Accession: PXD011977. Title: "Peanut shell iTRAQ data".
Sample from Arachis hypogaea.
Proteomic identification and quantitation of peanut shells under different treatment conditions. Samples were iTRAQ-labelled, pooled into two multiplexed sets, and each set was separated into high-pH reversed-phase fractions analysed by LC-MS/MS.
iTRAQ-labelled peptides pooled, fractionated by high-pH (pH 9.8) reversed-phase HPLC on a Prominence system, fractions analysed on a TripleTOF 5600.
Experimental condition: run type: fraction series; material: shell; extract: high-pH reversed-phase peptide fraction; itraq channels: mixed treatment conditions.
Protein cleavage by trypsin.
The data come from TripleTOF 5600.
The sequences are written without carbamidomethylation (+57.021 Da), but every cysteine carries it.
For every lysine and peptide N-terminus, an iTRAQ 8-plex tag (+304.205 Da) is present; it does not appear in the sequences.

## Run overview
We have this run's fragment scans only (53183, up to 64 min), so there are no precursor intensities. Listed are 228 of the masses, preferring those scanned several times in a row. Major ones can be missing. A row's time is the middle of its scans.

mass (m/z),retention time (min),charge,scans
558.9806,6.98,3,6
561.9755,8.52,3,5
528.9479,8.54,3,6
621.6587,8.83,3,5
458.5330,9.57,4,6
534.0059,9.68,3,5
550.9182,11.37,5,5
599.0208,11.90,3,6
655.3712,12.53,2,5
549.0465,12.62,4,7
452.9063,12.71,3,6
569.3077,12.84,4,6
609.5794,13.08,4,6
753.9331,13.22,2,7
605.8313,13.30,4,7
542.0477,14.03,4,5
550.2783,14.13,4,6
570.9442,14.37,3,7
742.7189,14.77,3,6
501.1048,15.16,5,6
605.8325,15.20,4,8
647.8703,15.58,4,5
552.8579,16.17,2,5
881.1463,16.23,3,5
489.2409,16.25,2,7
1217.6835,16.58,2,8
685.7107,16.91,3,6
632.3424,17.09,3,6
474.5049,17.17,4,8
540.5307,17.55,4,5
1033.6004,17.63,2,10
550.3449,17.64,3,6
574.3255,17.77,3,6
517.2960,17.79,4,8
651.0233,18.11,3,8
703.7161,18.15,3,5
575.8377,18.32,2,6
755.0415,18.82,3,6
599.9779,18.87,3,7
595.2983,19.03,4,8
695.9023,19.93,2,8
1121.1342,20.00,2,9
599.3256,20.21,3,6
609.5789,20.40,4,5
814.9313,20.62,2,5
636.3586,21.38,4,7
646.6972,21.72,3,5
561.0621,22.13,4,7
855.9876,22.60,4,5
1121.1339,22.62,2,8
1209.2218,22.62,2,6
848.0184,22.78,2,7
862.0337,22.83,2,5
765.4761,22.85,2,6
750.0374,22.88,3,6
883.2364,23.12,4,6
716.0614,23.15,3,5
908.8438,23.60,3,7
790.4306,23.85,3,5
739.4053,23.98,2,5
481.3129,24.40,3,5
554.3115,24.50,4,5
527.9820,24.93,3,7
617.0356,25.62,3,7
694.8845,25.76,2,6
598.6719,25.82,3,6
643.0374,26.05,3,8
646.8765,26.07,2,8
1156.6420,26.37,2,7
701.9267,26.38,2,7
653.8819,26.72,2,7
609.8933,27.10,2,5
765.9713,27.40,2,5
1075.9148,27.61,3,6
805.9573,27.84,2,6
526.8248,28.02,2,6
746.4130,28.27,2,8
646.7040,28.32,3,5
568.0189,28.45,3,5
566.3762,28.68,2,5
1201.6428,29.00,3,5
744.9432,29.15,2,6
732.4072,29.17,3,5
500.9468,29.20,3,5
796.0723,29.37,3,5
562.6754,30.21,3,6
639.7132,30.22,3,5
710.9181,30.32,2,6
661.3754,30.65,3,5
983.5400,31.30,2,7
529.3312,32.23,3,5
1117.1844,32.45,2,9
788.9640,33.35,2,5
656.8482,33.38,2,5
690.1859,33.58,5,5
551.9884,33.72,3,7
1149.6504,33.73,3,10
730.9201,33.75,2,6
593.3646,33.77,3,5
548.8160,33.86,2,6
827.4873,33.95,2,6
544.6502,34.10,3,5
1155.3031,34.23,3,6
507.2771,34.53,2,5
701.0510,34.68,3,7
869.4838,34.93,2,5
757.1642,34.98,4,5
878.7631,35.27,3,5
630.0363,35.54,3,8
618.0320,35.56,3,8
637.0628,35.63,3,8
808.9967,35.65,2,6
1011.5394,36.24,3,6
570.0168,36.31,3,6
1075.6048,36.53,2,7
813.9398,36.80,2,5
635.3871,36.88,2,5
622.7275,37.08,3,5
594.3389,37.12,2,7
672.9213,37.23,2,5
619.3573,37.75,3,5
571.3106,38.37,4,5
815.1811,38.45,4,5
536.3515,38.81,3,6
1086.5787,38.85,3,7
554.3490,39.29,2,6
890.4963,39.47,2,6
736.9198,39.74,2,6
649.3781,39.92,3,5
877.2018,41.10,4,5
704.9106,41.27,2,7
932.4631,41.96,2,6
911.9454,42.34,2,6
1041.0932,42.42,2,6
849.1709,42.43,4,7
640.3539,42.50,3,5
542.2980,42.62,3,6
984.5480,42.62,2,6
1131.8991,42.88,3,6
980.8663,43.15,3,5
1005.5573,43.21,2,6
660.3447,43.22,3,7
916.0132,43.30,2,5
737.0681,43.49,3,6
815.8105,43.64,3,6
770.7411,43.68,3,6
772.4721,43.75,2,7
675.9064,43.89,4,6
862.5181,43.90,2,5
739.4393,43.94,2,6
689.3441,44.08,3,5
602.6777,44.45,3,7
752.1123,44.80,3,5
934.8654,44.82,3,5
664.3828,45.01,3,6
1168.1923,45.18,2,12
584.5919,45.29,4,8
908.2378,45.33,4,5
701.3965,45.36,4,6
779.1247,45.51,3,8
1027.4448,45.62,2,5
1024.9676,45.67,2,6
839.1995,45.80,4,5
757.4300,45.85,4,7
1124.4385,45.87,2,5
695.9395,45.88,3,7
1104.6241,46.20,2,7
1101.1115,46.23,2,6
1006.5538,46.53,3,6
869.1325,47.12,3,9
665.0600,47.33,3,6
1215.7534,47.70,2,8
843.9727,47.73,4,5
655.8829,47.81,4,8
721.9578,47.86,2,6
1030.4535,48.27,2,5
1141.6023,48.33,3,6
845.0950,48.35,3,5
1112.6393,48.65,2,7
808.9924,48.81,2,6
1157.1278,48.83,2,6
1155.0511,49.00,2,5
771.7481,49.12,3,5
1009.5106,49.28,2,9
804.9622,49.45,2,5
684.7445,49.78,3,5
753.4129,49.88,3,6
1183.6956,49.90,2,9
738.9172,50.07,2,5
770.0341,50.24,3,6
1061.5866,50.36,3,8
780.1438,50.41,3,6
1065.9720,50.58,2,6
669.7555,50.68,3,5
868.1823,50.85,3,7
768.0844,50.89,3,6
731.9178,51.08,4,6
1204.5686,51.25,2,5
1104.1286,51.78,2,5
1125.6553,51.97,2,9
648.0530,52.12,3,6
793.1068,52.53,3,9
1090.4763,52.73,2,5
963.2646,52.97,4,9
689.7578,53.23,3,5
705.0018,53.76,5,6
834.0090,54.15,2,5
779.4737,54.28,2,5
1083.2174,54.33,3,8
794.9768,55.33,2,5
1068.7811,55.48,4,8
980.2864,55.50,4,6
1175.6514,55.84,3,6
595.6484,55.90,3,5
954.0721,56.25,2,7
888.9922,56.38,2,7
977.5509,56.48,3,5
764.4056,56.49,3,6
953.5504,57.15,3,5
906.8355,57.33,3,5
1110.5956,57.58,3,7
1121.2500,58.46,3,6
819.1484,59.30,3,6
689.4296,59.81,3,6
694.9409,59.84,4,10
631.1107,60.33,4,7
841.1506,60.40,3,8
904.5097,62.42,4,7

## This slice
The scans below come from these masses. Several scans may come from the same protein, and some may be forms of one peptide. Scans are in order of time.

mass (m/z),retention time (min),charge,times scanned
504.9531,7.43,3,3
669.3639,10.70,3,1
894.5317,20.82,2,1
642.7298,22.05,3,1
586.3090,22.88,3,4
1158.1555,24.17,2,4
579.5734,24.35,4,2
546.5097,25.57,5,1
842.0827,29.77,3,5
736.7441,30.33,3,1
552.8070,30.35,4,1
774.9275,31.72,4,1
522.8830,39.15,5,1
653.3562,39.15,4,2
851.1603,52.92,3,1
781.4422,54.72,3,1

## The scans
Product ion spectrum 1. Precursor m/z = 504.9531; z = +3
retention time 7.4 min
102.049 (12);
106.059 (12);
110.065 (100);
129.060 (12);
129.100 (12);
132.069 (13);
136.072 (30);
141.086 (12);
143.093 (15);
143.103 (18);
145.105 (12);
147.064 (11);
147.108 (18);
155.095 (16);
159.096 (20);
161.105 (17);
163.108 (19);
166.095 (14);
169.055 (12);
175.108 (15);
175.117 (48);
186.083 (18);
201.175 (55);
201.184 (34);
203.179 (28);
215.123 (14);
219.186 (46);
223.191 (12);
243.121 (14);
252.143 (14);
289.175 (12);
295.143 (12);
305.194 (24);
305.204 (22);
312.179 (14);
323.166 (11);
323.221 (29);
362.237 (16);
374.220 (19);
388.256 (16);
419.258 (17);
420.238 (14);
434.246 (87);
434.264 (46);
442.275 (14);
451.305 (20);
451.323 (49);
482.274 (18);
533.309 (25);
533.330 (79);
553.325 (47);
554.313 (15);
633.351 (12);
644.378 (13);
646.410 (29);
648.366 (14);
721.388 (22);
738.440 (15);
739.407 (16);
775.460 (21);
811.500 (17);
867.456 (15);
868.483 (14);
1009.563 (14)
Sequence: EVIEGQAAVHR
Confidence in the match: 0.99
Alternative assignments: none close
Peaks accounted for: 533.330 b2, 175.117 y1, 553.325 y5, 434.264 b1, 646.410 b3, 721.388 y7-NH3, 775.460 b4, 867.456 y8, 312.179 y2

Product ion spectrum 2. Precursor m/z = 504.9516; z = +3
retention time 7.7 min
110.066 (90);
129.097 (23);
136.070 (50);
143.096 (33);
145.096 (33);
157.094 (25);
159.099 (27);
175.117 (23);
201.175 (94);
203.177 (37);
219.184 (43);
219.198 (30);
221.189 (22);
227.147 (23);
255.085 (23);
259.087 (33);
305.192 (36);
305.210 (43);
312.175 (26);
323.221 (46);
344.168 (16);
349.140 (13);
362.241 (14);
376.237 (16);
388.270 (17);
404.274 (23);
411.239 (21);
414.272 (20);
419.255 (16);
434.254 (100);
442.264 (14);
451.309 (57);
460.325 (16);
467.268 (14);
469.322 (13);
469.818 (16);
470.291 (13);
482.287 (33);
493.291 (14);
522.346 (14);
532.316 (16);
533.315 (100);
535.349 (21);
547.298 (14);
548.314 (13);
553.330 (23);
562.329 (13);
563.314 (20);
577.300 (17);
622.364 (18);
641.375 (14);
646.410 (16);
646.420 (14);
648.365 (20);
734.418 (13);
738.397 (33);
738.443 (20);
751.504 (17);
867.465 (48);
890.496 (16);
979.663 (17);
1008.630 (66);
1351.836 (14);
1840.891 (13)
Same precursor as scan 1 and at about the same time. Shared peaks include scan 1's b1, b3, y1, y2 and y5.
Sequence: EVIEGQAAVHR
Confidence in the match: 0.99
Alternative assignments: none close
Peaks accounted for: 533.315 b2, 434.254 b1, 305.210 tag ion, 738.397 y7, 482.287 y4, 312.175 y2, 175.117 y1, 553.330 y5, 411.239 y3, 646.410 b3

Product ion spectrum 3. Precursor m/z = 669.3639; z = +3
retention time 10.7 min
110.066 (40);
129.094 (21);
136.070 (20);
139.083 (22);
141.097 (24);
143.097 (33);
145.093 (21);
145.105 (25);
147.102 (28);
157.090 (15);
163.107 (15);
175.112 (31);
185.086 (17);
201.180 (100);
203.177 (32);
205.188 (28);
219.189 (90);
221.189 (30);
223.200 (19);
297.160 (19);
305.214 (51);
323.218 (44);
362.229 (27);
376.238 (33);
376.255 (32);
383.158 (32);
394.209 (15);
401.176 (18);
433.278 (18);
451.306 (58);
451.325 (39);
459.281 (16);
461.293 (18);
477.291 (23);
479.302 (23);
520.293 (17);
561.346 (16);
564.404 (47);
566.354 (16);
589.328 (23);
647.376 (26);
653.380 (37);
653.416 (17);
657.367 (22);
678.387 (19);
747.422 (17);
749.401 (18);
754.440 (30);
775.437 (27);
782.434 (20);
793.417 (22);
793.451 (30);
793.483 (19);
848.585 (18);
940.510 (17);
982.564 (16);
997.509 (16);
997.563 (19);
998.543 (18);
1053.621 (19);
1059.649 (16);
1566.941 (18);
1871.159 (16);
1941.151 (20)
Sequence: ATTSQFGVQESDK
Confidence in the match: 0.99
Alternative assignments: none close
Peaks accounted for: 451.325 y1, 653.380 y3, 376.255 b1, 793.451 b5, 775.437 b5-H2O, 647.376 b4-H2O, 477.291 b2, 782.434 y4, 940.510 b6, 566.354 y2, 459.281 b2-H2O

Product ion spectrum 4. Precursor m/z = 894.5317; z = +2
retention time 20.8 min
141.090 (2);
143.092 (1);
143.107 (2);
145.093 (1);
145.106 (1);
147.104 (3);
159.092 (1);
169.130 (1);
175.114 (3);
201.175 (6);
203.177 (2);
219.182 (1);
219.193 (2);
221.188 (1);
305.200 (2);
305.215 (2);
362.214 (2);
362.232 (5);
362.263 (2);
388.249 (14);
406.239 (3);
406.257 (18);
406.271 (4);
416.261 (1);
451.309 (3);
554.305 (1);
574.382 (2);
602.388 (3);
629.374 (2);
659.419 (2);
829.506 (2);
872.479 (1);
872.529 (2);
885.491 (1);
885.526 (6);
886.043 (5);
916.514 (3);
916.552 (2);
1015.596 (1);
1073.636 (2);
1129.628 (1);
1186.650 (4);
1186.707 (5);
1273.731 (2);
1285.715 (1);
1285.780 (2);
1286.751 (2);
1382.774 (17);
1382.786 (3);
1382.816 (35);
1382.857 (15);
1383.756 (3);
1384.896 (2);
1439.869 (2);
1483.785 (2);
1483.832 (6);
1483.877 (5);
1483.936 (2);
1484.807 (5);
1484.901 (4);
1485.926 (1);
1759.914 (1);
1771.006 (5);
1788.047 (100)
Sequence: TPVGGGVSSLNVQLR
Confidence in the match: 0.99
Alternative assignments: none close
Peaks accounted for: 406.257 b1, 1382.774 y14, 885.526 prec-H2O++, 1186.650 y12, 406.239 y7-H2O++, 916.514 y8, 602.388 b3, 872.529 b7, 629.374 y5, 574.382 a3, 1483.785 b13-NH3, 1015.596 y9, 1129.628 y11, 1285.715 y13, 416.261 y3

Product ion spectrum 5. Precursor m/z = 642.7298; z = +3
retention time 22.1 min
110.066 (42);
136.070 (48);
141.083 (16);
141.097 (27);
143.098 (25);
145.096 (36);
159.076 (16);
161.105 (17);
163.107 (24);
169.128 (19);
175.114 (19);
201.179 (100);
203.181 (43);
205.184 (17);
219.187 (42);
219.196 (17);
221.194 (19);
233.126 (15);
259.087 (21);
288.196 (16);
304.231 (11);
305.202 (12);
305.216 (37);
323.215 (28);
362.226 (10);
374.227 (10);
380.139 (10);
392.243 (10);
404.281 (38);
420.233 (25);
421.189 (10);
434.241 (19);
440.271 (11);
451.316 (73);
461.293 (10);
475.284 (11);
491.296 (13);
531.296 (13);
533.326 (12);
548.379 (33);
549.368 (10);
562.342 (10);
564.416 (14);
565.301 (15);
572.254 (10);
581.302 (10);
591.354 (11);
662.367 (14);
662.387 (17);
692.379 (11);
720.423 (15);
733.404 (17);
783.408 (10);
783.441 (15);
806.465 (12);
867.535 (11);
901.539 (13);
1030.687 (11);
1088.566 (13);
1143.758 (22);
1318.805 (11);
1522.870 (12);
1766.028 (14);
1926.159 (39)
Sequence: VYTDINVLRPK
Confidence in the match: 0.99
Alternative assignments: none close
Peaks accounted for: 451.316 y1, 1926.159 prec, 404.281 b1, 548.379 y2, 1143.758 y7, 1522.870 y10, 1030.687 y6, 783.408 b4

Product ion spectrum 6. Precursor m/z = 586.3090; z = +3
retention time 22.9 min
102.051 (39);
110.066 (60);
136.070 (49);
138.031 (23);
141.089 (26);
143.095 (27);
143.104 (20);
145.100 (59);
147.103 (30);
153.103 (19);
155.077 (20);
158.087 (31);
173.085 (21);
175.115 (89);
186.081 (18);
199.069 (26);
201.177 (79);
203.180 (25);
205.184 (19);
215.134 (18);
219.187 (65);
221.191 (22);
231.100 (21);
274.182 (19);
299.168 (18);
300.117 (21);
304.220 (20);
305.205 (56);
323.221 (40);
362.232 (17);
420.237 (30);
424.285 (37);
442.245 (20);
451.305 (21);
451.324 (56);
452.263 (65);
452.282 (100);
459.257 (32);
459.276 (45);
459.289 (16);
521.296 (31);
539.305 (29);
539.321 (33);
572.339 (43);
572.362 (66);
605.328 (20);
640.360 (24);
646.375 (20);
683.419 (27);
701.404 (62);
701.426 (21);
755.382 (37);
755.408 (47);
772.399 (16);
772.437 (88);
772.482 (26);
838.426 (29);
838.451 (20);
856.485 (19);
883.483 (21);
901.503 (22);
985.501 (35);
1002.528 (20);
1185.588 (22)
Sequence: FSTDTEAELNAVR
Confidence in the match: 0.99
Alternative assignments: none close
Peaks accounted for: 452.282 b1, 175.115 y1, 772.437 y7, 572.362 y5, 701.404 y6, 755.408 y7-NH3, 459.276 y4, 424.285 a1, 755.382 b4, 985.501 y9-NH3, 539.321 b2, 521.296 b2-H2O, 838.426 b5-H2O, 640.360 b3, 1185.588 b8, 883.483 y8-H2O, 442.245 y4-NH3, 1002.528 y9

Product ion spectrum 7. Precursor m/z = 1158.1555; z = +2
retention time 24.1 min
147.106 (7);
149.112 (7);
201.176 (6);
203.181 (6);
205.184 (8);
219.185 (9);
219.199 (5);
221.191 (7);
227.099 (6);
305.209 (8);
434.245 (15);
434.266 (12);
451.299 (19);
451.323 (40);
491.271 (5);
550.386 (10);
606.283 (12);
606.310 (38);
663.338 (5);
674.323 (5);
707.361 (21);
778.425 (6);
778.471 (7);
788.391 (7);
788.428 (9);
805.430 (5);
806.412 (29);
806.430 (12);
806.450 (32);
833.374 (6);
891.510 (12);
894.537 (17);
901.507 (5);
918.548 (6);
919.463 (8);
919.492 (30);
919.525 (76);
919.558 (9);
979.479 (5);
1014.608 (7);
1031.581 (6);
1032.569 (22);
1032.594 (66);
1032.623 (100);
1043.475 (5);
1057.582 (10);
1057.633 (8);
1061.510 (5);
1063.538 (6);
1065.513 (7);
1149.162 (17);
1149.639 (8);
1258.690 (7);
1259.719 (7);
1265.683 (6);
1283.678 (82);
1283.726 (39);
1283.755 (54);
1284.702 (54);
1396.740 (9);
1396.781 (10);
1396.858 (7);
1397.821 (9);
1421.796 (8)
Sequence: EGDTVLLPEYGGTEVK
Confidence in the match: 0.99
Alternative assignments: none close
Peaks accounted for: 1283.678 y9, 1032.594 b7, 451.323 y1, 606.310 b3, 919.492 b6, 806.412 b5, 707.361 b4, 894.537 y6, 434.266 b1, 891.510 a6, 1396.781 y10, 550.386 y2, 1057.582 y7, 788.428 b5-H2O, 1149.639 prec-NH3++, 1258.690 b9, 778.425 a5, 1265.683 y9-H2O, 901.507 b6-H2O, 491.271 b2

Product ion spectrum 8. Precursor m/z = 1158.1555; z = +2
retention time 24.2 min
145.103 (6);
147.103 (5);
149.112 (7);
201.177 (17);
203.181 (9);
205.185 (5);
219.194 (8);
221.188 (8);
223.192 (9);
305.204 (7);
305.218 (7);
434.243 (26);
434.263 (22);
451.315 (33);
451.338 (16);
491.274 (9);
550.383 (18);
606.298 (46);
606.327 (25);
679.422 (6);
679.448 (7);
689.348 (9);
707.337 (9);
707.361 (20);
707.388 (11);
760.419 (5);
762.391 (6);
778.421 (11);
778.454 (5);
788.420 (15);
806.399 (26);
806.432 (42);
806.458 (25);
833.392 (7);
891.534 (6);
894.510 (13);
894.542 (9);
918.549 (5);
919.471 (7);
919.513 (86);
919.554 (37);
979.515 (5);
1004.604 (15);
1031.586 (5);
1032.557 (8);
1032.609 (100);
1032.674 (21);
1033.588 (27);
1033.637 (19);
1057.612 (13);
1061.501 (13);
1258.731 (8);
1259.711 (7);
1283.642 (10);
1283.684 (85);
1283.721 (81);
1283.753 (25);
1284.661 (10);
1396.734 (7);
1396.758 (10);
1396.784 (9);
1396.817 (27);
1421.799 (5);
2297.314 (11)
Same precursor as scan 7 and at about the same time. The peaks in common include that scan's b1, b2, b3, b4, y1, y2, y9 and y10.
Sequence: EGDTVLLPEYGGTEVK
Confidence in the match: 0.99
Alternative assignments: none close
Peaks accounted for: 919.513 b6, 1283.684 y9, 606.298 b3, 806.432 b5, 451.315 y1, 434.263 b1, 707.361 b4, 550.383 y2, 788.420 b5-H2O, 894.510 y6, 778.421 a5, 1396.758 y10, 689.348 b4-H2O, 491.274 b2, 679.422 y3

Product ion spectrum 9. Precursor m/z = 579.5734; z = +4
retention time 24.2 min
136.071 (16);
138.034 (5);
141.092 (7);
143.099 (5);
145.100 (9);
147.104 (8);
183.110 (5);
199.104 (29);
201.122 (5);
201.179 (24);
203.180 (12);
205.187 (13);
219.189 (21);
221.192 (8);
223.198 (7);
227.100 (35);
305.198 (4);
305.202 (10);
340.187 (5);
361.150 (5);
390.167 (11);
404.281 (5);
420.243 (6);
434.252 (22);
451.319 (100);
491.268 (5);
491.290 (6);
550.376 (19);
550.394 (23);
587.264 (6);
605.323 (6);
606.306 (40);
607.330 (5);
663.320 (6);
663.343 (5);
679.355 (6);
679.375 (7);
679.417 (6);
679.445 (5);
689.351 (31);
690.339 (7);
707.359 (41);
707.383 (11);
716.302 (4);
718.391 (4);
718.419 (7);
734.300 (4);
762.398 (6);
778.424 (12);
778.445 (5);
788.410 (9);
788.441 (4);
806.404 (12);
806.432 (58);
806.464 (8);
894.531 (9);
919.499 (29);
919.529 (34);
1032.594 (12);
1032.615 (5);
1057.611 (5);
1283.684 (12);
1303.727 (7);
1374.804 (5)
The same neutral mass as scan 7, in a different charge state and at about the same time. Recurring here: that scan's b3, b4, b6, b7, y1, y2, y6 and y9.
Sequence: EGDTVLLPEYGGTEVK
Confidence in the match: 0.99
Alternative assignments: none close
Peaks accounted for: 451.319 y1, 806.432 b5, 707.359 b4, 606.306 b3, 689.351 b4-H2O, 919.499 b6, 550.394 y2, 434.252 b1, 778.424 a5, 1283.684 y9, 1032.594 b7, 390.167 internal-PEY, 788.410 b5-H2O, 894.531 y6, 679.355 a4, 679.417 y3, 491.268 b2, 340.187 internal-LPE

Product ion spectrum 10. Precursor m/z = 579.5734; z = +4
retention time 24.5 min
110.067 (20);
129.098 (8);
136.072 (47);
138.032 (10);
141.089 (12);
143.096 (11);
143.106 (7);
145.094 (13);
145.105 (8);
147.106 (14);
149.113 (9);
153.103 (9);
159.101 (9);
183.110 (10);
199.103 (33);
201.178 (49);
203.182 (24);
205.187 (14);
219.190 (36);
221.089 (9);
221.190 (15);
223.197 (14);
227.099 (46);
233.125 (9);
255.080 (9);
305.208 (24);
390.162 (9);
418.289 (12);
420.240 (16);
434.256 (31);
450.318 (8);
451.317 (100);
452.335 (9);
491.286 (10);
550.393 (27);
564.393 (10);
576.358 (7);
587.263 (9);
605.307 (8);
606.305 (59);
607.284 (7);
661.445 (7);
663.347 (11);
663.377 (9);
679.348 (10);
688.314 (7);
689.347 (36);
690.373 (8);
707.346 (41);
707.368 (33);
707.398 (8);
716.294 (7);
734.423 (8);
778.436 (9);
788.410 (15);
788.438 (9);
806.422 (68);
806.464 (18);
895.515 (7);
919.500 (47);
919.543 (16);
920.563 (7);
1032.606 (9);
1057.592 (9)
Same precursor as scan 9 and at about the same time. Recurring here: that scan's b1, b3, b4, b5, b6, b7, y1 and y2.
Sequence: EGDTVLLPEYGGTEVK
Confidence in the match: 0.99
Alternative assignments: none close
Peaks accounted for: 451.317 y1, 806.422 b5, 606.305 b3, 919.500 b6, 707.346 b4, 689.347 b4-H2O, 434.256 b1, 550.393 y2, 788.410 b5-H2O, 491.286 b2, 1032.606 b7, 1057.592 y7, 690.373 y10-NH3++

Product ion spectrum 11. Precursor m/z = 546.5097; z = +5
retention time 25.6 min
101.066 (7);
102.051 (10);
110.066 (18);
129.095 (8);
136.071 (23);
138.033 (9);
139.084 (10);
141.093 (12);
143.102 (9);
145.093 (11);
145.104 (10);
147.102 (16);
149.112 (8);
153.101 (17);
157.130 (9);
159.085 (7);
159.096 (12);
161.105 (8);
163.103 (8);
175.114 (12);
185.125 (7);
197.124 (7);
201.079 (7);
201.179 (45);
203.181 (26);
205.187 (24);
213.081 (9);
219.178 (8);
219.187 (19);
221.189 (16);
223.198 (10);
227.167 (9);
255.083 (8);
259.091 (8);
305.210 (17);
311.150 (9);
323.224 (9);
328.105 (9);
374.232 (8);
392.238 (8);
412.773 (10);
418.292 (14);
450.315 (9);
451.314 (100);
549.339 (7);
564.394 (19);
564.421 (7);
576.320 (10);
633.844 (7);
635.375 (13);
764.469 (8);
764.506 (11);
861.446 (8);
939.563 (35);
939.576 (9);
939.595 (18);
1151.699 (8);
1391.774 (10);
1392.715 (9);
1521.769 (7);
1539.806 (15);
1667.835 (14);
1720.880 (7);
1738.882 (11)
Sequence: SKDPN(deam)DGSEQALLAELK
Confidence in the match: 0.95
Alternative assignments: none close
Peaks accounted for: 451.314 y1, 564.394 y2, 305.210 tag ion, 1667.835 b10, 1738.882 b11, 576.320 b5++, 412.773 b2++, 1392.715 b8-H2O, 939.576 b3, 374.232 y4-NH3++, 392.238 b1, 764.469 y4, 1521.769 b9-H2O, 1720.880 b11-H2O, 633.844 b6++

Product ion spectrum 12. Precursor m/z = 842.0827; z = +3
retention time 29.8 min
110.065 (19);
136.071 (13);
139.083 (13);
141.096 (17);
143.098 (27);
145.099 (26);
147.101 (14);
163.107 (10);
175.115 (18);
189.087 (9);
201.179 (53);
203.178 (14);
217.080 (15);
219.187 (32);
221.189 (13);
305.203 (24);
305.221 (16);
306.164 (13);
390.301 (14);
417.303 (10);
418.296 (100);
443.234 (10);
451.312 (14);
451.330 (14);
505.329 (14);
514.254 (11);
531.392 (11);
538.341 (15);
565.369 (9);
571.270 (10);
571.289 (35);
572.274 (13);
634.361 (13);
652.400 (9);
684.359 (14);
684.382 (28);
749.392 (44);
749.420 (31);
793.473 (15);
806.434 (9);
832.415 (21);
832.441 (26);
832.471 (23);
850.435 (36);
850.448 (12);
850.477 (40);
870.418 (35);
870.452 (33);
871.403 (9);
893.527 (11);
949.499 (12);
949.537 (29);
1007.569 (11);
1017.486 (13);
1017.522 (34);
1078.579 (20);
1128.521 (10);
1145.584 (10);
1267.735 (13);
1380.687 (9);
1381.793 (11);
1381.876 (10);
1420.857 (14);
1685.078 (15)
Sequence: LSEDTVEADDQFGELGAHMR
Confidence in the match: 0.99
Alternative assignments: none close
Peaks accounted for: 418.296 b1, 749.392 b4, 870.418 y8, 832.441 b5-H2O, 175.115 y1, 505.329 b2, 684.359 y6, 390.301 a1, 306.164 y2, 1017.486 y9, 634.361 b3, 949.499 b6, 850.448 b5, 514.254 y4, 571.270 y5, 1128.521 y10-NH3

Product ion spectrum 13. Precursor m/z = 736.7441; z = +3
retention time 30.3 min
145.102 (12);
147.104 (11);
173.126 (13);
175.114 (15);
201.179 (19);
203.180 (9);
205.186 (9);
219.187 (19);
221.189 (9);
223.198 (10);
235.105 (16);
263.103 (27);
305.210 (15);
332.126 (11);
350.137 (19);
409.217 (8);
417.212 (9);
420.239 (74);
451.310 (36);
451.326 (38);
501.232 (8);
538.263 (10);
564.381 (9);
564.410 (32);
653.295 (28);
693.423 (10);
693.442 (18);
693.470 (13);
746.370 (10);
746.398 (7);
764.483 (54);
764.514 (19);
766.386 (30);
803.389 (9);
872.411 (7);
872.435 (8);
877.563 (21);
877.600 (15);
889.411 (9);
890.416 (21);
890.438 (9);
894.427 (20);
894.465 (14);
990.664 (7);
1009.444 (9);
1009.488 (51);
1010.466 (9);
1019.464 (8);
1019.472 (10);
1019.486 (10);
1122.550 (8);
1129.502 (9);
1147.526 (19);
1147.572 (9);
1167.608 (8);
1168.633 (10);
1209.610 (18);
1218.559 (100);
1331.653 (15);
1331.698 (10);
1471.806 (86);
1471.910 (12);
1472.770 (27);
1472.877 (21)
Relative to scan 11, this peptide measures about 520.30 Da lighter. The peaks in common include scan 11's y1 and y4. Moved by the same mass: that scan's b10 to 1147.526 (b8 here), b11 to 1218.559 (b9 here).
Sequence: DPNDGSEQALLAELK
Confidence in the match: 0.99
Alternative assignments: none close
Peaks accounted for: 1218.559 b9, 420.239 b1, 764.483 y4, 451.326 y1, 564.410 y2, 890.416 b6, 877.563 y5, 1147.526 b8, 693.442 y3, 1331.653 b10, 746.370 b4, 1129.502 b8-H2O, 803.389 b5, 1019.464 b7, 990.664 y6, 872.411 b6-H2O

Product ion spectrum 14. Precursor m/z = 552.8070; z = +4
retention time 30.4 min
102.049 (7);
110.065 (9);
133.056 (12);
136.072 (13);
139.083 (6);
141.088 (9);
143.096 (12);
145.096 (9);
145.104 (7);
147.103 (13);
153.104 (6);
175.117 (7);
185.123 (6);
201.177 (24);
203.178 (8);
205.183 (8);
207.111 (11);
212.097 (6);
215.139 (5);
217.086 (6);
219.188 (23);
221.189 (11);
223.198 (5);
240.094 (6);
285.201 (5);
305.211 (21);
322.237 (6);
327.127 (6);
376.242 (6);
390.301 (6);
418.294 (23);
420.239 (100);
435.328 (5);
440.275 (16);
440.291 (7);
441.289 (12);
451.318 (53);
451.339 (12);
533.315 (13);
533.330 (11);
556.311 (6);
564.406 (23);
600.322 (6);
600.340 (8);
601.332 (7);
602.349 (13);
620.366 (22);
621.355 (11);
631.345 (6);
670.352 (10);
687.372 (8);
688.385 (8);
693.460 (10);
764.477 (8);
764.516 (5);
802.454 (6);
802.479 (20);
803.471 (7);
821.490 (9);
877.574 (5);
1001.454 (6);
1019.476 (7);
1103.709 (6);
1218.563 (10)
The same neutral mass as scan 13, in a different charge state and at about the same time. Shared peaks include that scan's b1, b7, b9, y1, y2, y4 and y5.
Sequence: DPNDGSEQALLAELK
Confidence in the match: 0.99
Alternative assignments: none close
Peaks accounted for: 420.239 b1, 451.318 y1, 564.406 y2, 693.460 y3, 1218.563 b9, 764.477 y4, 1019.476 b7, 1001.454 b7-H2O, 631.345 b3, 877.574 y5

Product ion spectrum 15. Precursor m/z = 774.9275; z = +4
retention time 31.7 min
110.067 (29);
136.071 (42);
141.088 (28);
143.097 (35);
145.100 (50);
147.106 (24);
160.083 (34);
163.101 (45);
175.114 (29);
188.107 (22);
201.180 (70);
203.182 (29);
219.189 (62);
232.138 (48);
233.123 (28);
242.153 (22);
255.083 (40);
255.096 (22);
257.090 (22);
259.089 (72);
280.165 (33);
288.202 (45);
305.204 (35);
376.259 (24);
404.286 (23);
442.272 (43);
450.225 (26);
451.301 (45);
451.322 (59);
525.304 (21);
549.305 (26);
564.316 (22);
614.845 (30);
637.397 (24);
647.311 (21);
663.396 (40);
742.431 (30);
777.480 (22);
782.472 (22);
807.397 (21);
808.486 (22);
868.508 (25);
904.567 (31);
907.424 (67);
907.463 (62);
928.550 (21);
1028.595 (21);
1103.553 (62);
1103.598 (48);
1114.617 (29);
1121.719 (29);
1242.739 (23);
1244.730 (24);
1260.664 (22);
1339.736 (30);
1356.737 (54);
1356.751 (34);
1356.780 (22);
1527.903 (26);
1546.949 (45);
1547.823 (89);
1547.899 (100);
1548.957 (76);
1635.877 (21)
Sequence: HGPIYLENQPLSVIQPVPYQTADGR
Confidence in the match: 0.90
Alternative assignments: none close
Peaks accounted for: 907.424 y8, 1103.553 y10, 1356.737 b9, 232.138 y2, 442.272 b1, 614.845 b8++, 1114.617 b7, 1635.877 b12-H2O, 647.311 y6

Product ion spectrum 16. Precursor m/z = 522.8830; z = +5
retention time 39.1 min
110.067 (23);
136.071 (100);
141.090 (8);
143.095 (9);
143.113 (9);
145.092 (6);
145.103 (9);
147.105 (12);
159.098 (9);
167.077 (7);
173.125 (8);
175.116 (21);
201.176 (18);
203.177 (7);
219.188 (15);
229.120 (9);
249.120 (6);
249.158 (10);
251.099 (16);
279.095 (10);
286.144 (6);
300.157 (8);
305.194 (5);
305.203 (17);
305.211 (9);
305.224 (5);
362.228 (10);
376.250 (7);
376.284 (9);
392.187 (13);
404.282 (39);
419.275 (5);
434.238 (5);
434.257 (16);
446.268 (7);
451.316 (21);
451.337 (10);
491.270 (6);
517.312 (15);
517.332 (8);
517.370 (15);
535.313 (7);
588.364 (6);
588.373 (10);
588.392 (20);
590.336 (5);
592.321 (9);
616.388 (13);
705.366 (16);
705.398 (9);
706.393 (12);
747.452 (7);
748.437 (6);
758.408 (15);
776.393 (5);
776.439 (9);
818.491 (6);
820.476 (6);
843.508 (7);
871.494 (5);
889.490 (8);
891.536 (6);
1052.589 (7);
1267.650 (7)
Sequence: ETGPSLYYIDYIATMHK
Confidence in the match: 0.90
Alternative assignments: none close
Peaks accounted for: 451.316 y1, 434.257 b1, 758.408 b5-H2O, 588.373 y2, 305.211 tag ion, 592.321 b3, 889.490 b6, 535.313 b2, 820.476 y4, 871.494 b6-H2O

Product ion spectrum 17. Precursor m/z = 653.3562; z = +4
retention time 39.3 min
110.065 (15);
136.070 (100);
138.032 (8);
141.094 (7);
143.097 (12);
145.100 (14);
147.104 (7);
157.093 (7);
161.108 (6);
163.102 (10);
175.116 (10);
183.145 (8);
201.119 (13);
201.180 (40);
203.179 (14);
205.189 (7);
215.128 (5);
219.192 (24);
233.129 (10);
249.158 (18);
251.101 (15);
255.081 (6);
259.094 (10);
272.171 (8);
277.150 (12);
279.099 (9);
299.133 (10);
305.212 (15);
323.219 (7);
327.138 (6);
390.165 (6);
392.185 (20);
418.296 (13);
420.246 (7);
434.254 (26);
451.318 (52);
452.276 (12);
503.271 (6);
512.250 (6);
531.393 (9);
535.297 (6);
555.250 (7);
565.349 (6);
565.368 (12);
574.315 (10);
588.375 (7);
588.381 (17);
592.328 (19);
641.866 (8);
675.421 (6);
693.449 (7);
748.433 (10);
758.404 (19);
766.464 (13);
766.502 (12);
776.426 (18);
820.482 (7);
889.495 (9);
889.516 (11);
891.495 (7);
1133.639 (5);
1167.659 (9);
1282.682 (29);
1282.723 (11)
Same neutral mass as scan 16, at another charge and at about the same time. Recurring here: scan 16's b1, b3, b6, y1 and y2.
Sequence: ETGPSLYYIDYIATMHK
Confidence in the match: 0.99
Alternative assignments: none close
Peaks accounted for: 451.318 y1, 1282.682 y8, 434.254 b1, 392.185 internal-YID, 592.328 b3, 758.404 b5-H2O, 305.212 tag ion, 574.315 b3-H2O, 1167.659 y7, 889.495 b6, 588.375 y2, 891.495 y5, 535.297 b2

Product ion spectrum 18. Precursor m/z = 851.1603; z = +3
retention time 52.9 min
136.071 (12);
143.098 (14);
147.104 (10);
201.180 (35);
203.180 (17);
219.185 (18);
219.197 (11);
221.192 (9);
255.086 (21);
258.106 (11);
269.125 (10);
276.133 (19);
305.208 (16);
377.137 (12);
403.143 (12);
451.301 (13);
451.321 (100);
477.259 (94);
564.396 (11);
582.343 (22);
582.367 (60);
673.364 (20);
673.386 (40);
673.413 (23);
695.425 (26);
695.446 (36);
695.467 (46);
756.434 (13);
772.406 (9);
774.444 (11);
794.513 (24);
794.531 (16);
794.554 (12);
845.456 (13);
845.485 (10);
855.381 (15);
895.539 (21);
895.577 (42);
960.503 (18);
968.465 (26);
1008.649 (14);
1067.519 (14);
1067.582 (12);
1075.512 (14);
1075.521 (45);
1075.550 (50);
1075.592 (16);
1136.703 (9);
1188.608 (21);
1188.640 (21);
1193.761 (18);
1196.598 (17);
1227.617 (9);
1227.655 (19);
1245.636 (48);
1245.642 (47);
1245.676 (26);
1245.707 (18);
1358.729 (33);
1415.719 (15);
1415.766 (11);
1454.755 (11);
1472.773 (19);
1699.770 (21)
Sequence: GDPVTADDLGLGGALTVLMK
Confidence in the match: 0.99
Alternative assignments: none close
Peaks accounted for: 451.321 y1, 477.259 b2, 582.367 y2, 1245.636 b10, 1075.521 b8, 895.577 y5, 673.386 b4, 695.446 y3, 1358.729 b11, 794.513 y4, 673.413 y11-H2O++, 1188.608 b9, 1472.773 b13, 960.503 b7, 1415.719 b12, 1008.649 y6, 756.434 b5-H2O, 845.456 b6, 774.444 b5, 1454.755 b13-H2O, 845.485 prec-NH3+++, 1136.703 y8, 1227.617 b10-H2O

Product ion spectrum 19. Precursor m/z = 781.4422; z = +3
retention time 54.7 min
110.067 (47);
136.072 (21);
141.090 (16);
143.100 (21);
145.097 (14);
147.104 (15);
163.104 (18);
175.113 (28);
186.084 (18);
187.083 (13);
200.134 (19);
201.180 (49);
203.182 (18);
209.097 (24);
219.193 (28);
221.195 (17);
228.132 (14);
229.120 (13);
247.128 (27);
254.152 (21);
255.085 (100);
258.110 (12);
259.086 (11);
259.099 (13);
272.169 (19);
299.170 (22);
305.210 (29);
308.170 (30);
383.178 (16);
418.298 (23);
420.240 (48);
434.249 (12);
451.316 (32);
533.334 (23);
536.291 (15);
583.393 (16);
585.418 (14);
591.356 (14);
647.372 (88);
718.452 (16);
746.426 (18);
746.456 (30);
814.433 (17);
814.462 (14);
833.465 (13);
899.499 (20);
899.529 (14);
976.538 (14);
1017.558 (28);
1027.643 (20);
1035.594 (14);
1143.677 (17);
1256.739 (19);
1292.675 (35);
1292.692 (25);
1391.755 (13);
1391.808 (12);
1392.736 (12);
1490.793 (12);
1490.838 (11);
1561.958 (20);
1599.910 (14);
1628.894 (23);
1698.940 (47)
Sequence: DLGGVSTTQEVVHAVIANLD
Confidence in the match: 0.99
Alternative assignments: none close
Peaks accounted for: 647.372 b4, 420.240 b1, 1292.675 b10, 308.170 internal-VHA, 1017.558 b8-H2O, 247.128 y2, 533.334 b2, 299.170 internal-IAN, 899.499 b15++, 746.426 b5, 814.433 b13++, 228.132 internal-LGG, 229.120 y2-H2O, 1391.755 b11, 833.465 b6, 1490.793 b12

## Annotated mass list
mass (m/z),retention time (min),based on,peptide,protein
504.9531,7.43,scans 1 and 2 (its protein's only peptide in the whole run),EVIEGQAAVHR,Peptidase M20 dimerisation domain-containing protein (A0A444X4G9) (rests on one peptide)
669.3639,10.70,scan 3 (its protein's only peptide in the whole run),ATTSQFGVQESDK,Large ribosomal subunit protein uL22c (A0A444YH59) (rests on one peptide)
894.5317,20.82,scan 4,TPVGGGVSSLNVQLR,Isopropylmalate dehydrogenase-like domain-containing protein (A0A444YFZ8)
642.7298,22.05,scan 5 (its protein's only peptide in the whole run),VYTDINVLRPK,Casein kinase II subunit alpha (A0A444ZAH0) (rests on one peptide)
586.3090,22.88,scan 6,FSTDTEAELNAVR,Formate--tetrahydrofolate ligase (A0A444XUW9)
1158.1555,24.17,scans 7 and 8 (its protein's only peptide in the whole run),EGDTVLLPEYGGTEVK,Protein groES (A0A445EDG5) (rests on one peptide)
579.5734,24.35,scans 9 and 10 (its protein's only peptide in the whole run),EGDTVLLPEYGGTEVK,Protein groES (A0A445EDG5) (rests on one peptide)
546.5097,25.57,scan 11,SKDPN(deam)DGSEQALLAELK,Glutathione S-transferase (A0A444XU46)
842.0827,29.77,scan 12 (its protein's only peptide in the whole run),LSEDTVEADDQFGELGAHMR,DNA-directed RNA polymerase RpoA/D/Rpb3-type domain-containing protein (A0A444ZJ00) (rests on one peptide)
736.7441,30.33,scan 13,DPNDGSEQALLAELK,Glutathione S-transferase (A0A444XU46)
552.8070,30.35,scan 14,DPNDGSEQALLAELK,Glutathione S-transferase (A0A444XU46)
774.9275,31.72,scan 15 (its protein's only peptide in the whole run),HGPIYLENQPLSVIQPVPYQTADGR,Sialidase domain-containing protein (A0A445AV55) (rests on one peptide)
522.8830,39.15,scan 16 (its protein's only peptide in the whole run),ETGPSLYYIDYIATMHK,Proteasome subunit beta (A0A445A0P3) (rests on one peptide)
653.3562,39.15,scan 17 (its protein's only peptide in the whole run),ETGPSLYYIDYIATMHK,Proteasome subunit beta (A0A445A0P3) (rests on one peptide)
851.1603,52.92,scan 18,GDPVTADDLGLGGALTVLMK,Formate--tetrahydrofolate ligase (A0A444XUW9)
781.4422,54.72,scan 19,DLGGVSTTQEVVHAVIANLD,Isopropylmalate dehydrogenase-like domain-containing protein (A0A444YFZ8)

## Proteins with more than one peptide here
- Scans 4 and 19: 2 peptides of Isopropylmalate dehydrogenase-like domain-containing protein (Ahy_B07g088947, A0A444YFZ8). These scans cover residues 103-117 and 368-387 of its 387 residues.
- Scans 6 and 18: 2 peptides of Formate--tetrahydrofolate ligase (Ahy_B09g099514, A0A444XUW9). These scans cover residues 298-317 and 460-472 of its 636 residues.
- Scans 11, 13 and 14: 2 peptides of Glutathione S-transferase (Ahy_B09g099553, A0A444XU46). These scans cover residues 112-128 of its 212 residues.